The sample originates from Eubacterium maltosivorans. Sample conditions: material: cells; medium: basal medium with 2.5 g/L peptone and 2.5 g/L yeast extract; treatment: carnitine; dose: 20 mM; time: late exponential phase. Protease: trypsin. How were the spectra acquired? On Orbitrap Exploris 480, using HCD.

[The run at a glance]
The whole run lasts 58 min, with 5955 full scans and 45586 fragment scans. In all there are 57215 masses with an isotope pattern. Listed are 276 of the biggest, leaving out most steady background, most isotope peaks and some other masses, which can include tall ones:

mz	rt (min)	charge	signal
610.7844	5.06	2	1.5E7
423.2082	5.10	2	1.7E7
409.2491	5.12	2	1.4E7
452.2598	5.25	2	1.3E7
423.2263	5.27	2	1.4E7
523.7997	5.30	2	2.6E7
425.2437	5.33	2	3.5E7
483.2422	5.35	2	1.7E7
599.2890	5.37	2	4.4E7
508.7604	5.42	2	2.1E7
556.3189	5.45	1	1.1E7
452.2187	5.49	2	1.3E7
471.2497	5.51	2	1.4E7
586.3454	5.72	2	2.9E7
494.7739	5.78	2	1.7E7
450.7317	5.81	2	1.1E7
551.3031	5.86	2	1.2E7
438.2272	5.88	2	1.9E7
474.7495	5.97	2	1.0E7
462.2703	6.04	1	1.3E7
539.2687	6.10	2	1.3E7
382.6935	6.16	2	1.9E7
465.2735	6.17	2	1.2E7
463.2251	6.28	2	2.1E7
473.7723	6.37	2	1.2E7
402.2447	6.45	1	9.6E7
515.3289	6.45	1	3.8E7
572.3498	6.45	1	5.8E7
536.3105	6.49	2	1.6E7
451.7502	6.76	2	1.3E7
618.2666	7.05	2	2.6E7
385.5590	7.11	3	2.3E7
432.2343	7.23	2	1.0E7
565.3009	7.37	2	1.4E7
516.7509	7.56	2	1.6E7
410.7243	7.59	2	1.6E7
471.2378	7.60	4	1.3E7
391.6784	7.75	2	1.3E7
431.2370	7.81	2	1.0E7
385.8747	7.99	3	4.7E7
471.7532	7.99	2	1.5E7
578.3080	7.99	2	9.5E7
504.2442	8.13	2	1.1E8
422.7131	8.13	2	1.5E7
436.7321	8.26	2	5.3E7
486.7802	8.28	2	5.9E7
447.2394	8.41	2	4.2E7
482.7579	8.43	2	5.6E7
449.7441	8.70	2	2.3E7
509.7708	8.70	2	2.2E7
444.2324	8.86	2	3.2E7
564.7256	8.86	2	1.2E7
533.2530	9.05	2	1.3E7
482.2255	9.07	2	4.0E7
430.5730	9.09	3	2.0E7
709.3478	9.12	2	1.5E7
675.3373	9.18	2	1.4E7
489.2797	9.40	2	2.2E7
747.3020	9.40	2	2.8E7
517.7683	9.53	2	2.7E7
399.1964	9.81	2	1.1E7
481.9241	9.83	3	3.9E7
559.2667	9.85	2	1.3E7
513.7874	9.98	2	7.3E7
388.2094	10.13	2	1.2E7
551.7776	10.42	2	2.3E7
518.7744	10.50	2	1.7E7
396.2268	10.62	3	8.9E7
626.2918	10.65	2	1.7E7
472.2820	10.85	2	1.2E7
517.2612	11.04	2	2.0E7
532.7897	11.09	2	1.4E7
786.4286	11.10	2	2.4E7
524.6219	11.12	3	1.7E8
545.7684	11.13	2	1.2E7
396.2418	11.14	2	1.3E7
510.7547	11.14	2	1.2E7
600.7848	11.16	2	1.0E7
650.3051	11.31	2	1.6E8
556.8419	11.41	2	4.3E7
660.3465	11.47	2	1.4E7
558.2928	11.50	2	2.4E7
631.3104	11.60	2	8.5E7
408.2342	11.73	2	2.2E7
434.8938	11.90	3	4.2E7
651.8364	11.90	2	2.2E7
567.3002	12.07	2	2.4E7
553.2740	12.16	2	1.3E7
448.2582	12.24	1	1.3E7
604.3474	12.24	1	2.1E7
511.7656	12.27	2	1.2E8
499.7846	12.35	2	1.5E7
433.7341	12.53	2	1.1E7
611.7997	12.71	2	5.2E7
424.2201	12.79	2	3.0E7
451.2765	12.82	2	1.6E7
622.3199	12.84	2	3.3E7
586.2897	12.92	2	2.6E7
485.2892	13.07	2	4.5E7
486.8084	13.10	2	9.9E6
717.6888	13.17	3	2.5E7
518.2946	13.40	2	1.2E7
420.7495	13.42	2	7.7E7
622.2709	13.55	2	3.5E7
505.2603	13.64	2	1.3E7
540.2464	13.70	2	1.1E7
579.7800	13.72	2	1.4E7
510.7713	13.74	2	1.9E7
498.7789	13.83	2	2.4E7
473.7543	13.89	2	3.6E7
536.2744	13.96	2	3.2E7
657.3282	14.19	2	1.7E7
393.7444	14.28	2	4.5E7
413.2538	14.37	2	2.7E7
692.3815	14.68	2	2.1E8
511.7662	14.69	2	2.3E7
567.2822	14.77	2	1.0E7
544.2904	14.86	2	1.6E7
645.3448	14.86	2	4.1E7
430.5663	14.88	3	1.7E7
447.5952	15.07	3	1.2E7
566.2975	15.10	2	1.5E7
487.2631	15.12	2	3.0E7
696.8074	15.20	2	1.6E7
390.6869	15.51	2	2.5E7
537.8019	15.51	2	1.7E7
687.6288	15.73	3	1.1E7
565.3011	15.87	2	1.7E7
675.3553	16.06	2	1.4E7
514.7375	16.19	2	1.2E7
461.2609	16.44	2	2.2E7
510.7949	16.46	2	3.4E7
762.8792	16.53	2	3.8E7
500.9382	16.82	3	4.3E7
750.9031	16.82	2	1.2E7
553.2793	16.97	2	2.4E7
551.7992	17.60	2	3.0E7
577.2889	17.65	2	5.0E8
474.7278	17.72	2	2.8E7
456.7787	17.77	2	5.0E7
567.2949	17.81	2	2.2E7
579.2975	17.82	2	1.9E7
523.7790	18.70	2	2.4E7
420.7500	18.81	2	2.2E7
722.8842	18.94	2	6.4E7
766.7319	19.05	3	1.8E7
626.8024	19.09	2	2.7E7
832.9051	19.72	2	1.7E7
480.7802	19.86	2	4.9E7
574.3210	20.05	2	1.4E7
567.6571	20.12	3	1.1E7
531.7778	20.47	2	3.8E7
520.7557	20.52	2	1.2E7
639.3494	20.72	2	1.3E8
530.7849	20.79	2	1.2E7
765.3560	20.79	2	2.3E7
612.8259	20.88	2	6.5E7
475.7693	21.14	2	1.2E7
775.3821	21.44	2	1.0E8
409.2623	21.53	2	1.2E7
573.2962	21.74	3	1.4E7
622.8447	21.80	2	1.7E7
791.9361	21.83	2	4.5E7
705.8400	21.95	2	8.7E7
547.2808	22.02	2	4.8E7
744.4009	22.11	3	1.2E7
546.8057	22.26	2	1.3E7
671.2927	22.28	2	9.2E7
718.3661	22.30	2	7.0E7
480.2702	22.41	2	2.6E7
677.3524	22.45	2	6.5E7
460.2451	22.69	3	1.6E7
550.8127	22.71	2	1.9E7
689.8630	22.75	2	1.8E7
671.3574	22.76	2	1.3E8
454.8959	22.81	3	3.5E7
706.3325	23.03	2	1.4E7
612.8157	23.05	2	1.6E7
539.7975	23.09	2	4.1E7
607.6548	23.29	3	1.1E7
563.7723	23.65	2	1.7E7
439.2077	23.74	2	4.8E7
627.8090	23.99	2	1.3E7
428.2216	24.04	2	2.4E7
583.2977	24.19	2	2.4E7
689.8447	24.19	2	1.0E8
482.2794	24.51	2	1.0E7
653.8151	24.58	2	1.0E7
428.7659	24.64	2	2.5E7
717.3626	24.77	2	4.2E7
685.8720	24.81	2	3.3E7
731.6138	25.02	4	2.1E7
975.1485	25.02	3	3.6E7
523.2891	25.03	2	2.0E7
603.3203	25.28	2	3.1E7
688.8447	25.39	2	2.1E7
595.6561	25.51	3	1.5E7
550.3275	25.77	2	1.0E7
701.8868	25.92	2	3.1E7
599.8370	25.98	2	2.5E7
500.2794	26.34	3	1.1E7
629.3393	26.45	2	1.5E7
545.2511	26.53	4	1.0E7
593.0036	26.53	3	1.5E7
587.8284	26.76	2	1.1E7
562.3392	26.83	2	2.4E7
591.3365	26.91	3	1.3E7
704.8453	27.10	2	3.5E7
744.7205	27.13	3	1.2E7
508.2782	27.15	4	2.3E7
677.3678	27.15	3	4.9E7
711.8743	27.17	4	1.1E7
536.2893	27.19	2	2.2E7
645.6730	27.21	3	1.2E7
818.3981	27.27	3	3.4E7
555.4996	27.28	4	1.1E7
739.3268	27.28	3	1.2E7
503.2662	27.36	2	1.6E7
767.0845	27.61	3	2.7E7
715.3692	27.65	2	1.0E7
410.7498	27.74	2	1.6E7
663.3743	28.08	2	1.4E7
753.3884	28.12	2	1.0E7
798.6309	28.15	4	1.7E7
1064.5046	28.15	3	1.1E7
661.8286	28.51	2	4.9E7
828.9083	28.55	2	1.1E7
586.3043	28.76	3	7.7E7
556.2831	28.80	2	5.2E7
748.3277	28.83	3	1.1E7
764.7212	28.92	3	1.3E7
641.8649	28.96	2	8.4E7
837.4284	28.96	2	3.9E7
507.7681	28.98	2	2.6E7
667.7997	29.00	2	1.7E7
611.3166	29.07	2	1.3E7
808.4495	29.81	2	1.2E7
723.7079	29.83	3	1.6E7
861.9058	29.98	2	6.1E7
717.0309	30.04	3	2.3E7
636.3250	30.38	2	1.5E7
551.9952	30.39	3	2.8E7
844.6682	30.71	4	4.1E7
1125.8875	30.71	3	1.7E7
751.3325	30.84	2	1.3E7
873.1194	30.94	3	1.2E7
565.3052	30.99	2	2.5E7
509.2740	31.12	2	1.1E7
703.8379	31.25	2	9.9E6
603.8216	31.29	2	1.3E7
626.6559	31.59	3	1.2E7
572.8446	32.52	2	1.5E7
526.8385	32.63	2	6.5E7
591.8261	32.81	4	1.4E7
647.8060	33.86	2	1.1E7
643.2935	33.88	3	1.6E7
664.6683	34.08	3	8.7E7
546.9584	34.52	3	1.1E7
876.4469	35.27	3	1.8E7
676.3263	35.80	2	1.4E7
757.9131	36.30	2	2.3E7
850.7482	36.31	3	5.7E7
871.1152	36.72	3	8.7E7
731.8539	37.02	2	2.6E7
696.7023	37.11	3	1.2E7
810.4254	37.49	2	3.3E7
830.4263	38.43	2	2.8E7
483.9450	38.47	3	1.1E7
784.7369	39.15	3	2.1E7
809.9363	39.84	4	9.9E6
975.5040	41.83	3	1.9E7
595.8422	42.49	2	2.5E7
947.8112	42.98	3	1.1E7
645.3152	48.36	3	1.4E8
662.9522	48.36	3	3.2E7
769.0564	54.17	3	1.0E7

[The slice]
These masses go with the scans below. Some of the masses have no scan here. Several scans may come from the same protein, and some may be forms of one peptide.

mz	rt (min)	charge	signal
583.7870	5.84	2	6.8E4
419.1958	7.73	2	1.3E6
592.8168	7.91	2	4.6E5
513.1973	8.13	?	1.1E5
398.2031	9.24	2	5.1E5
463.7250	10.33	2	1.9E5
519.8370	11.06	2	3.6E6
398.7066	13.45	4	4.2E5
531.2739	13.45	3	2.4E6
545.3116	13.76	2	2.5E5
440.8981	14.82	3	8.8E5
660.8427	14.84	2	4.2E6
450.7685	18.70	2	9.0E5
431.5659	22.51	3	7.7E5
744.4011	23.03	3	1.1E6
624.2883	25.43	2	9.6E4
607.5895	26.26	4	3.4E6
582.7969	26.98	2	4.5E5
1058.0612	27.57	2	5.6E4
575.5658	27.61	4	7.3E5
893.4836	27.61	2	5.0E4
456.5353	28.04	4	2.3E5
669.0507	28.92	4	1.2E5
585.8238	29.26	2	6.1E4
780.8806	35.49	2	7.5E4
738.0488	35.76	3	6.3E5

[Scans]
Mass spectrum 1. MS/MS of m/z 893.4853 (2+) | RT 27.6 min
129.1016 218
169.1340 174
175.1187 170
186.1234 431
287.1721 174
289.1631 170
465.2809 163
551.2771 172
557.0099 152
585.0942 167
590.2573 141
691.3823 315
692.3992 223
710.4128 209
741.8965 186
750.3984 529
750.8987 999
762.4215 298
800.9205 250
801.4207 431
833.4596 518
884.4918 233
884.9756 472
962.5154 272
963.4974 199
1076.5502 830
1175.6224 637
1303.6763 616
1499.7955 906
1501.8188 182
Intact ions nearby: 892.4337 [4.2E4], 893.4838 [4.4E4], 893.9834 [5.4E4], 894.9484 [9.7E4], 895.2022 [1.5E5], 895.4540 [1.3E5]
Peptide: GKTPVQVNEAAGFVVNR, probability 99%
Fragment matches: y1 = 175.12; b2 = 186.12; b3 = 287.17; y2 = 289.16; b5-H2O = 465.28; y6 = 691.38; b7-H2O = 692.40; b7 = 710.41; y14-NH3++ = 741.90; y14++ = 750.40; y7 = 762.42; y15++ = 800.92; y15++ iso1 = 801.42; y8 = 833.46; precursor-H2O++ = 884.49; precursor-NH3++ = 884.98; y9 = 962.52; y10 = 1076.55; y11 = 1175.62; y12 = 1303.68; y14 = 1499.80

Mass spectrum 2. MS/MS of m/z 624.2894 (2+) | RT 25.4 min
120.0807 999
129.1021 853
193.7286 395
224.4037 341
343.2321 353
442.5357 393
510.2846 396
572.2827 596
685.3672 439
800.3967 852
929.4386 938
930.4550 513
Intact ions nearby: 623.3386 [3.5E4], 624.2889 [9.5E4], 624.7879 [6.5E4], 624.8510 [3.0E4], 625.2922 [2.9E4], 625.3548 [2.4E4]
Peptide: NGFEDIYYAR, probability 90%
Fragment matches: imm. F = 120.08; y4 = 572.28; y5 = 685.37; y6 = 800.40; y7 = 929.44

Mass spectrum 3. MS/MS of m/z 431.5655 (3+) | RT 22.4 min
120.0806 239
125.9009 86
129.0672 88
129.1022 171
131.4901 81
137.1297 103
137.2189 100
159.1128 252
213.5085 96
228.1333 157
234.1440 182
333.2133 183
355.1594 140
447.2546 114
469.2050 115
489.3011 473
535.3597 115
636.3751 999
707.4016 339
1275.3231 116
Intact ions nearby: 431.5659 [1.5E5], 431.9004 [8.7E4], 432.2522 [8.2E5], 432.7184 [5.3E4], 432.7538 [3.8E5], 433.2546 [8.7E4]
Peptide: QGDVSVGDFLKK, probability 90%
Fragment matches: imm. F = 120.08; y1-H2O = 129.10; y8++ = 447.25; b5-H2O = 469.21; y4 = 535.36; y6 = 707.40
Another precursor seems to contribute: GGIFGVVSK/2 at m/z 432.25, with b3 = 228.13; y2 = 234.14; y3 = 333.21; y5 = 489.30; y6 = 636.38

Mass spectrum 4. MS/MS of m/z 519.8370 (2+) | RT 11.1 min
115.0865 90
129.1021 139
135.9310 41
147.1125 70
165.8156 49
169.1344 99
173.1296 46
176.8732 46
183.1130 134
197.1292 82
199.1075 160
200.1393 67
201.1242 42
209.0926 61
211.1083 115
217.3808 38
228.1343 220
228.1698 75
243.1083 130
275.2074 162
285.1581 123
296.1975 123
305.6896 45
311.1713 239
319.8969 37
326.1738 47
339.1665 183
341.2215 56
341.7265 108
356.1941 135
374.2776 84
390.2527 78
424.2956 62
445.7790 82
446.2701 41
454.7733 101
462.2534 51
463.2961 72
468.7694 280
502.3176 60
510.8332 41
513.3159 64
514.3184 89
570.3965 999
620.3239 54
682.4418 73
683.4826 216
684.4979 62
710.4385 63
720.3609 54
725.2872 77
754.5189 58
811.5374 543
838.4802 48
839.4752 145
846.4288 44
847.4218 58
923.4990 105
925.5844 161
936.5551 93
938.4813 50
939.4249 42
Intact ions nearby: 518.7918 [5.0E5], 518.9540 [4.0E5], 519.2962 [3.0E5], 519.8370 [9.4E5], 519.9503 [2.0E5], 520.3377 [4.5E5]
Peptide: LNGAIPVVKK, probability 99%
Fragment matches: y1-H2O = 129.10; y1 = 147.11; internal PV-CO = 169.13; internal PV = 197.13; a2 = 200.14; b2-NH3 = 211.11; b2 = 228.13; internal VK = 228.17; internal NGA = 243.11; y2 = 275.21; b3 = 285.16; internal PVV = 296.20; b4-NH3 = 339.17; b4 = 356.19; y3 = 374.28; internal PVVK = 424.30; y9++ = 463.30; precursor-H2O++ = 510.83; y5 = 570.40; y6 = 683.48; y7 = 754.52; y8 = 811.54; y9 = 925.58

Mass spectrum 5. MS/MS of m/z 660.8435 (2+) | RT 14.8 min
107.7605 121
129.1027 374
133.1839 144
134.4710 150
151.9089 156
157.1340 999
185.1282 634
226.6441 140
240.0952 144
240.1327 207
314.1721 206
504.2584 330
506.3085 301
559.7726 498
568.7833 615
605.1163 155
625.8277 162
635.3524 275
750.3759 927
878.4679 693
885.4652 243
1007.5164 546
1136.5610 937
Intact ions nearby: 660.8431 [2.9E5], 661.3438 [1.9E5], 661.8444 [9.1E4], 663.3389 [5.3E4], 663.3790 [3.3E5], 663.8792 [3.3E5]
Peptide: AIEEKDEAFIR, probability 99%
Fragment matches: a2 = 157.13; b2 = 185.13; b3 = 314.17; y8++ = 504.26; y4 = 506.31; y9-H2O++ = 559.77; y9++ = 568.78; y5 = 635.35; y6 = 750.38; y7 = 878.47; y8 = 1007.52; y9 = 1136.56

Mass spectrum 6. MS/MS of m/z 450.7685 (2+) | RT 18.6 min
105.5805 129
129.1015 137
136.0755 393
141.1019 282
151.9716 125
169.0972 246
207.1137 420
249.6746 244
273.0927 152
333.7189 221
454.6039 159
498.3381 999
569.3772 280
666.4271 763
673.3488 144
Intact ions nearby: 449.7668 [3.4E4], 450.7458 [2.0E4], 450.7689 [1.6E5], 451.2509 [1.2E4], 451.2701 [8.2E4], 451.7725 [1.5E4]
Peptide: YAPAPLLR, probability 90%
Fragment matches: imm. Y = 136.08; internal AP-CO = 141.10; internal AP = 169.10; a2 = 207.11; y4++ = 249.67; y6++ = 333.72; y4 = 498.34; y5 = 569.38; y6 = 666.43

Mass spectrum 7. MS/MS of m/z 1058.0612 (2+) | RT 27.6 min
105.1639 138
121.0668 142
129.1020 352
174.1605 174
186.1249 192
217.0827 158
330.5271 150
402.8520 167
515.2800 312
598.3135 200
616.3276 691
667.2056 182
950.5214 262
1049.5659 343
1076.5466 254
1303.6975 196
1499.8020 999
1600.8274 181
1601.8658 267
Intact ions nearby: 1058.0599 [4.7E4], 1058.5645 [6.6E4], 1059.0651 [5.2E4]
Relative to scan 1, this peptide measures about 329.15 Da heavier. Recurring here: that scan's y10, y12 and y14. Shifted by that mass: that scan's b2 to 515.28 (b5 here), b3 to 616.33 (b6 here).
Peptide: TDIGKTPVQVNEAAGFVVNR, probability 90%
Fragment matches: internal GK = 186.12; b2 = 217.08; b5 = 515.28; b6-H2O = 598.31; b6 = 616.33; precursor-NH3++ = 1049.57; y10 = 1076.55; y12 = 1303.70; y14 = 1499.80; y15 = 1600.83

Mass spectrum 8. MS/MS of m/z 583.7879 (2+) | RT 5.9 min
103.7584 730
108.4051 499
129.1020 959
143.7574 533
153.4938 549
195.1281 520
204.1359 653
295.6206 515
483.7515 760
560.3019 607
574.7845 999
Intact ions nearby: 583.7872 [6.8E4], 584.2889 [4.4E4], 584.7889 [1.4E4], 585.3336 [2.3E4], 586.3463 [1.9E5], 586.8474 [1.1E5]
Peptide: EAYDKAVGEGK, probability 75%
Fragment matches: y1-H2O = 129.10; y2 = 204.14; b5-NH3++ = 295.62; y9++ = 483.75; y6 = 560.30; precursor-H2O++ = 574.78

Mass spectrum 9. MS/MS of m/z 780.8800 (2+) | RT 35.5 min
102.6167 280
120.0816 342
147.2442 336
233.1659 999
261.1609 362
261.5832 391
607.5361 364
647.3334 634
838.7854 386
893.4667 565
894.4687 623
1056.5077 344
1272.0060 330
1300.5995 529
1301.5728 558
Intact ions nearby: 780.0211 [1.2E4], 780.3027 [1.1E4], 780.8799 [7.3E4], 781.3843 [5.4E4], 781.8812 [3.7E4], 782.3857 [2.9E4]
Peptide: FIEDYFVQLC(pam)GR, probability 35%
Fragment matches: imm. F = 120.08; a2 = 233.17; b2 = 261.16; y5 = 647.33; y7 = 893.47; y7 iso1 = 894.47; y10 = 1300.60

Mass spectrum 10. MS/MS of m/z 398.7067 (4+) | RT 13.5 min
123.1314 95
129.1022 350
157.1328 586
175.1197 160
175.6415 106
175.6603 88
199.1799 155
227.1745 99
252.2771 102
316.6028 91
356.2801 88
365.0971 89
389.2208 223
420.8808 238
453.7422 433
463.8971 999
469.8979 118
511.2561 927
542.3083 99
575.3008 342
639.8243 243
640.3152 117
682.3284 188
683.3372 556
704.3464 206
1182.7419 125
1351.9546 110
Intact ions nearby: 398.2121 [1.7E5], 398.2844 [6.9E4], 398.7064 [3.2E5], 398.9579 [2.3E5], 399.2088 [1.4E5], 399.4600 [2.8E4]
Peptide: AIEEKDEAFIRDR, probability 99%
Fragment matches: a2 = 157.13; y1 = 175.12; y6++ = 389.22; y7++ = 453.74; y11+++ = 469.90; y8++ = 511.26; y4-NH3 = 542.31; y9++ = 575.30; y10++ = 639.82; y11++ = 704.35

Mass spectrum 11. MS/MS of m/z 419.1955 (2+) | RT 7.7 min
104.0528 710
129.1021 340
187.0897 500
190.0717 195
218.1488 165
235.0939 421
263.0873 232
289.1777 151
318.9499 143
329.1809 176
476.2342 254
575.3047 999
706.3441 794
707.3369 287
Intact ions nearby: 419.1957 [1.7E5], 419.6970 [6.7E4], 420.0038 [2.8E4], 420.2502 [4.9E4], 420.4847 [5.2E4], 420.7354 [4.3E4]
Peptide: MMVEEAK, probability 99%
Fragment matches: imm. M = 104.05; y1-H2O = 129.10; y2 = 218.15; a2 = 235.09; b2 = 263.09; y3-H2O = 329.18; y4 = 476.23; y5 = 575.30; y6 = 706.34

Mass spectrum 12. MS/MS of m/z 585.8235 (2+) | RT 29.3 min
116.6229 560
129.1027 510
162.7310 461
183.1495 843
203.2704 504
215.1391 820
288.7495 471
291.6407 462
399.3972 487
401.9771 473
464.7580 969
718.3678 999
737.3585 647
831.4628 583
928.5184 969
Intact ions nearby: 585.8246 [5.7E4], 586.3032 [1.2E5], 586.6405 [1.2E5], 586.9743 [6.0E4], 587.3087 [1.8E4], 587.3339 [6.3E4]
Peptide: ELPIEELTAR, probability 90%
Fragment matches: a2 = 215.14; y8++ = 464.76; y6 = 718.37; y7 = 831.46; y8 = 928.52

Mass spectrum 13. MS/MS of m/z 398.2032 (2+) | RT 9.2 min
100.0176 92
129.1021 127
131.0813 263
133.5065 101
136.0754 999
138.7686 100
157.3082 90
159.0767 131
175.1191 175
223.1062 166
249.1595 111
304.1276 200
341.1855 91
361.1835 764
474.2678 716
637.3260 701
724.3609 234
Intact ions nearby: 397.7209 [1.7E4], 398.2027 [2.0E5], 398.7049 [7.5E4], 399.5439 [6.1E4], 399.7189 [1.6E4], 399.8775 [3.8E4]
Peptide: ASYLGER, probability 99%
Fragment matches: a2 = 131.08; imm. Y = 136.08; b2 = 159.08; y1 = 175.12; b3-H2O = 304.13; y3 = 361.18; y4 = 474.27; y5 = 637.33; y6 = 724.36

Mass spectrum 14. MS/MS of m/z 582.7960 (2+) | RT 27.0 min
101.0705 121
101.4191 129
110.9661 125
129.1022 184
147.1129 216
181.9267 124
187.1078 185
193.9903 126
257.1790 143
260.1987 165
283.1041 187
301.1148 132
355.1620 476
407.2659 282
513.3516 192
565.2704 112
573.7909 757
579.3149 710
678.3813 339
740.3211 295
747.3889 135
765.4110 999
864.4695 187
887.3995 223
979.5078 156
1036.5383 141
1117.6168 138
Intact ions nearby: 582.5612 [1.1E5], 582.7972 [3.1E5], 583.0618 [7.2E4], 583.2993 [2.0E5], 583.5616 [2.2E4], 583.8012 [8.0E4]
Peptide: QGDVSVGDFLK, probability 99%
Fragment matches: a1 = 101.07; y1-H2O = 129.10; y1 = 147.11; internal VS = 187.11; y2 = 260.20; b3-H2O = 283.10; b3 = 301.11; y3 = 407.27; precursor-H2O++ = 573.79; y5 = 579.31; y6 = 678.38; b8-H2O = 740.32; y7 = 765.41; y8 = 864.47; b9-H2O = 887.40; y9 = 979.51; y10 = 1036.54

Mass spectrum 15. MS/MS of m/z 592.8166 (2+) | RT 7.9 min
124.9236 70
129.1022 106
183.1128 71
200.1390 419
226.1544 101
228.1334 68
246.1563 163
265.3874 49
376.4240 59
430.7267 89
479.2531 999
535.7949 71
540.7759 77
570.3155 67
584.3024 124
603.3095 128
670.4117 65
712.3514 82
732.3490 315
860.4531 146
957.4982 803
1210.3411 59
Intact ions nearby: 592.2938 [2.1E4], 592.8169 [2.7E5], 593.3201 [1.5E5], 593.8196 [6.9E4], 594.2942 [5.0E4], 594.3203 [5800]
Peptide: NLPKEEVEAR, probability 99%
Fragment matches: a2 = 200.14; internal PK = 226.15; b2 = 228.13; y2 = 246.16; y7++ = 430.73; y8++ = 479.25; y9++ = 535.79; precursor-NH3++ = 584.30; y5 = 603.31; internal PKEEVE = 712.35; y6 = 732.35; y7 = 860.45; y8 = 957.50

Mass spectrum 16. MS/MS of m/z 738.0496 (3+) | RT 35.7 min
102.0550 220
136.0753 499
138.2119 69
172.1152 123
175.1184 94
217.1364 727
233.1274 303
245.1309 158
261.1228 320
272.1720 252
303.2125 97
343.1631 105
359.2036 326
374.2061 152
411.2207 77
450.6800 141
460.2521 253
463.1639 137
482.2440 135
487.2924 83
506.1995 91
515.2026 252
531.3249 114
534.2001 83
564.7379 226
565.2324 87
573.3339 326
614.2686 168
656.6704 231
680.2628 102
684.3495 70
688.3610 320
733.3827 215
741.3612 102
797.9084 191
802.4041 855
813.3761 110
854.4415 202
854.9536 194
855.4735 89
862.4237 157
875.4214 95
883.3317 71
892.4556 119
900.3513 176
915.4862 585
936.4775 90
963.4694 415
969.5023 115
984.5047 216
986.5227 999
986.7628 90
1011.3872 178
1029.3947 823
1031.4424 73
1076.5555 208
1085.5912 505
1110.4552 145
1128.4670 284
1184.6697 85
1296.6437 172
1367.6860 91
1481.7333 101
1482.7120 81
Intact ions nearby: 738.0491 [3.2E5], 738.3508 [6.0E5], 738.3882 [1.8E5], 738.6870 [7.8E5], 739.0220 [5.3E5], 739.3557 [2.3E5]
Peptide: MIPYLLNAGYITESDVEKR, probability 99%
Fragment matches: imm. E = 102.06; imm. Y = 136.08; y1 = 175.12; a2 = 217.14; b2 = 245.13; y2 = 303.21; internal IPY = 374.21; y8++ = 482.24; internal IPYL = 487.29; y4 = 531.32; y17+++ = 656.67; y12++ = 684.35; y6 = 733.38; y13++ = 741.36; y14++ = 797.91; y15++ = 854.44; y7 = 862.42; y8 = 963.47; y17++ = 984.50; y9 = 1076.56; y11 = 1296.64; y12 = 1367.69; y13 = 1481.73
Another precursor seems to contribute: QM(ox)FGAEGYEVVAINDLTSPR/3 at m/z 738.35, with y2 = 272.17; y3 = 359.20; y4 = 460.25; y5 = 573.33; y6 = 688.36; y7 = 802.40; b8 = 900.35; y8 = 915.49; y9 = 986.52; b9 = 1029.39; y10 = 1085.59; b10 = 1128.47

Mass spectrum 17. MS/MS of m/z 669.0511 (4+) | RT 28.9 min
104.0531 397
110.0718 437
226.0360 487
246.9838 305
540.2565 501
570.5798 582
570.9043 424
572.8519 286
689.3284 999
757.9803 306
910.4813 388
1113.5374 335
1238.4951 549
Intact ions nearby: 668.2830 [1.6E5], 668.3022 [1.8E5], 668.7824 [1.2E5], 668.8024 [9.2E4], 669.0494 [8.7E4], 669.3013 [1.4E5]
Peptide: HSLAMMQDMQHHFNYIPEQGMK, probability 60%
Fragment matches: imm. M = 104.05; imm. H = 110.07; b5 = 540.26; y6 = 689.33

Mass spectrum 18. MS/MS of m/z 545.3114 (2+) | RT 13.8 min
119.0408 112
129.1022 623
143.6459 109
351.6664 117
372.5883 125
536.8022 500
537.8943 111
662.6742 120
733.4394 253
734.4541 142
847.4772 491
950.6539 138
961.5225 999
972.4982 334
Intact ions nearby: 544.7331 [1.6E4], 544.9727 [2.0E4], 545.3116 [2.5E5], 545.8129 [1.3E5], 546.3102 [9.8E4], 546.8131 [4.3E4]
Peptide: KNNGQFLLR, probability 90%
Fragment matches: precursor-NH3++ = 536.80; y6 = 733.44; y7 = 847.48; y8 = 961.52

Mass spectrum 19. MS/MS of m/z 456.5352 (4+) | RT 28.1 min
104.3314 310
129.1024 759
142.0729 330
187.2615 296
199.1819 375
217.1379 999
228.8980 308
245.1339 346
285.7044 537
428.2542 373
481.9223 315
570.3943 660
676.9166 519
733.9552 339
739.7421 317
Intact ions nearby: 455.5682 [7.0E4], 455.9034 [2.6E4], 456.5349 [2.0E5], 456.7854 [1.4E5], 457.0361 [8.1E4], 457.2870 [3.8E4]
Peptide: MIIIGEKLNGAIPVVKK, probability 60%
Fragment matches: y1-H2O = 129.10; a2 = 217.14; b2 = 245.13; y5++ = 285.70; y5 = 570.39; y13++ = 676.92

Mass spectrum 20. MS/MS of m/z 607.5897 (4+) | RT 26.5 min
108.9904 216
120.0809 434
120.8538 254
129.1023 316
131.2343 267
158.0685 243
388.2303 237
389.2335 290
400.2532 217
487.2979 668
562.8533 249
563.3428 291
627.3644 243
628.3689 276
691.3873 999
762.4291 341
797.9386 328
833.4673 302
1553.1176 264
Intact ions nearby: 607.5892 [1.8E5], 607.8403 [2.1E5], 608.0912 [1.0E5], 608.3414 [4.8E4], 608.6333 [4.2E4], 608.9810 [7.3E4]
Compared with scan 1, this peptide measures about 641.37 Da heavier. Recurring here: that scan's y6, y7 and y8.
Peptide: KIATDIGKTPVQVNEAAGFVVNR, probability 60%
Fragment matches: imm. F = 120.08; y3 = 388.23; internal IGKT = 400.25; y4 = 487.30; y6 = 691.39; y7 = 762.43; b15++ = 797.94; y8 = 833.47

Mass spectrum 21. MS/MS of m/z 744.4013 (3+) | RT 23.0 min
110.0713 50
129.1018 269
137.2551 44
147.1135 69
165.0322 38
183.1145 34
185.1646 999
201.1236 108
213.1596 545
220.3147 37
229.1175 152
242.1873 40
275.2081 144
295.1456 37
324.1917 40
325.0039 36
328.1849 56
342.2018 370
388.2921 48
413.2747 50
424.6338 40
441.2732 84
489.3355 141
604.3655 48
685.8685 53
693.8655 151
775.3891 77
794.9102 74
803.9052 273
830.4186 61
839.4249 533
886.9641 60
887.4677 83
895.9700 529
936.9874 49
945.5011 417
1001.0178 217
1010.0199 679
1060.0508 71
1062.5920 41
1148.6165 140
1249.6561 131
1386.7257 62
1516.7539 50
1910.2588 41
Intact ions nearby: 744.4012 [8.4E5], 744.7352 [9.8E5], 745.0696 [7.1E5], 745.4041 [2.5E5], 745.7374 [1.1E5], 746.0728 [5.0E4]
Peptide: LVEVIAGYHTSQETVDTIKK, probability 99%
Fragment matches: imm. H = 110.07; y1-H2O = 129.10; y1 = 147.11; internal TV-H2O = 183.11; a2 = 185.16; internal TV = 201.12; b2 = 213.16; internal VE = 229.12; internal IK = 242.19; y2 = 275.21; b3-H2O = 324.19; internal VEV = 328.18; b3 = 342.20; y3 = 388.29; a4 = 413.27; b4 = 441.27; y4 = 489.34; y5 = 604.37; y12++ = 693.87; y13++ = 775.39; y14-H2O++ = 794.91; y14++ = 803.91; y15-H2O++ = 830.42; y15++ = 839.42; y16-H2O++ = 886.96; y16-H2O++ iso1 = 887.47; y16++ = 895.97; y17-NH3++ = 936.99; y17++ = 945.50; y18-H2O++ = 1001.02; y18++ = 1010.02; y10 = 1148.62; y11 = 1249.66; y12 = 1386.73

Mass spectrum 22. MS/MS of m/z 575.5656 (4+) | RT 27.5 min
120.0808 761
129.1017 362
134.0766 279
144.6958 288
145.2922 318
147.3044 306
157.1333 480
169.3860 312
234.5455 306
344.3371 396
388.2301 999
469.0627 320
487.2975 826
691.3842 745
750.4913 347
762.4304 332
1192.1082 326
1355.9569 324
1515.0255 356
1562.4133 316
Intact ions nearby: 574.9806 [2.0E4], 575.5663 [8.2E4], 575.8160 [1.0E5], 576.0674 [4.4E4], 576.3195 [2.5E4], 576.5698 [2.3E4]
Peptide: IATDIGKTPVQVNEAAGFVVNR, probability 60%
Fragment matches: imm. F = 120.08; a2 = 157.13; y3 = 388.23; y4 = 487.30; y6 = 691.38; y7 = 762.43

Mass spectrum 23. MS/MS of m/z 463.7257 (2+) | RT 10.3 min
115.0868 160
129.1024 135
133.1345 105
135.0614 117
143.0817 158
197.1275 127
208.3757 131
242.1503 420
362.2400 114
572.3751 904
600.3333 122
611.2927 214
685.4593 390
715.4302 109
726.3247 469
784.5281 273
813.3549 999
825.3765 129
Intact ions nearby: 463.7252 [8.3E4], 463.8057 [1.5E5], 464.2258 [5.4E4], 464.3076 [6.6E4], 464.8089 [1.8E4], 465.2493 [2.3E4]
Peptide: no peptide assigned

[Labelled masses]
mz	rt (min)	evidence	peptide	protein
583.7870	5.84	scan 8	EAYDKAVGEGK (uncertain)	dhaL, if the peptide is right
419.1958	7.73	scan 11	MMVEEAK	Methyltetrahydrofolate cobalamin methyltransferase (A0A4P9C8U9)
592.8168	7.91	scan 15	NLPKEEVEAR	gltX
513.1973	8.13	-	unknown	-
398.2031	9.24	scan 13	ASYLGER	dhaL
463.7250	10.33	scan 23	unknown	-
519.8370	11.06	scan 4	LNGAIPVVKK	Methyltetrahydrofolate cobalamin methyltransferase (A0A4P9C8U9)
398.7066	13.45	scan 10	AIEEKDEAFIRDR	Methyltetrahydrofolate cobalamin methyltransferase (A0A4P9C8U9)
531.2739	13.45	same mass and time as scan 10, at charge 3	AIEEKDEAFIRDR	Methyltetrahydrofolate cobalamin methyltransferase (A0A4P9C8U9)
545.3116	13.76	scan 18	KNNGQFLLR	gltX
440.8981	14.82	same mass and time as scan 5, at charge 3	AIEEKDEAFIR	Methyltetrahydrofolate cobalamin methyltransferase (A0A4P9C8U9)
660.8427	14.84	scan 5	AIEEKDEAFIR	Methyltetrahydrofolate cobalamin methyltransferase (A0A4P9C8U9)
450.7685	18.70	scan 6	YAPAPLLR	3-hydroxybutyryl-CoA dehydrogenase (A0A4P9CAI7)
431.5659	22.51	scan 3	QGDVSVGDFLKK	gltX
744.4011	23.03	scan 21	LVEVIAGYHTSQETVDTIKK	3-hydroxybutyryl-CoA dehydrogenase (A0A4P9CAI7)
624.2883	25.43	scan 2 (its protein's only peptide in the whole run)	NGFEDIYYAR	Anaerobic sulfite reductase subunit A (A0A4P9C6E3) (rests on one peptide)
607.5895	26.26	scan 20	KIATDIGKTPVQVNEAAGFVVNR (uncertain)	3-hydroxybutyryl-CoA dehydrogenase (A0A4P9CAI7), if the peptide is right
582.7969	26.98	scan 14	QGDVSVGDFLK	gltX
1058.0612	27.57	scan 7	TDIGKTPVQVNEAAGFVVNR	3-hydroxybutyryl-CoA dehydrogenase (A0A4P9CAI7)
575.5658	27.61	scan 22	IATDIGKTPVQVNEAAGFVVNR (uncertain)	3-hydroxybutyryl-CoA dehydrogenase (A0A4P9CAI7), if the peptide is right
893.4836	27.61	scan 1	GKTPVQVNEAAGFVVNR	3-hydroxybutyryl-CoA dehydrogenase (A0A4P9CAI7)
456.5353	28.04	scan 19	MIIIGEKLNGAIPVVKK (uncertain)	Methyltetrahydrofolate cobalamin methyltransferase (A0A4P9C8U9), if the peptide is right
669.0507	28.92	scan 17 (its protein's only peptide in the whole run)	HSLAMMQDMQHHFNYIPEQGMK (uncertain)	NAD(P)H-dependent oxidoreductase subunit E (A0A4P9C647), if the peptide is right (rests on one peptide)
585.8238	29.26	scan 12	ELPIEELTAR	gltX
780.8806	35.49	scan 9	FIEDYFVQLC(pam)GR (only a guess)	trxB, if the peptide is right
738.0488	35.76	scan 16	MIPYLLNAGYITESDVEKR	gltX

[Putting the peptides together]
- Scans 1, 6, 7 and 21: 4 peptides of 3-hydroxybutyryl-CoA dehydrogenase (CPZ25_015205, A0A4P9CAI7). These scans cover residues 145-164, 167-186 and 251-258 of its 279 residues. Scans 20 and 22 may belong here too.
- Scans 3, 12, 14, 15, 16 and 18: 6 peptides of Glutamate--tRNA ligase (gltX, A0A4P9CEH4). These scans cover residues 31-39, 141-150, 261-272 and 333-361 of its 494 residues.
- Scans 4, 5, 10 and 11: 4 peptides of Methyltetrahydrofolate cobalamin methyltransferase (CPZ25_011950, A0A4P9C8U9). These scans cover residues 8-30 and 144-150 of its 271 residues. Scan 19 may belong here too.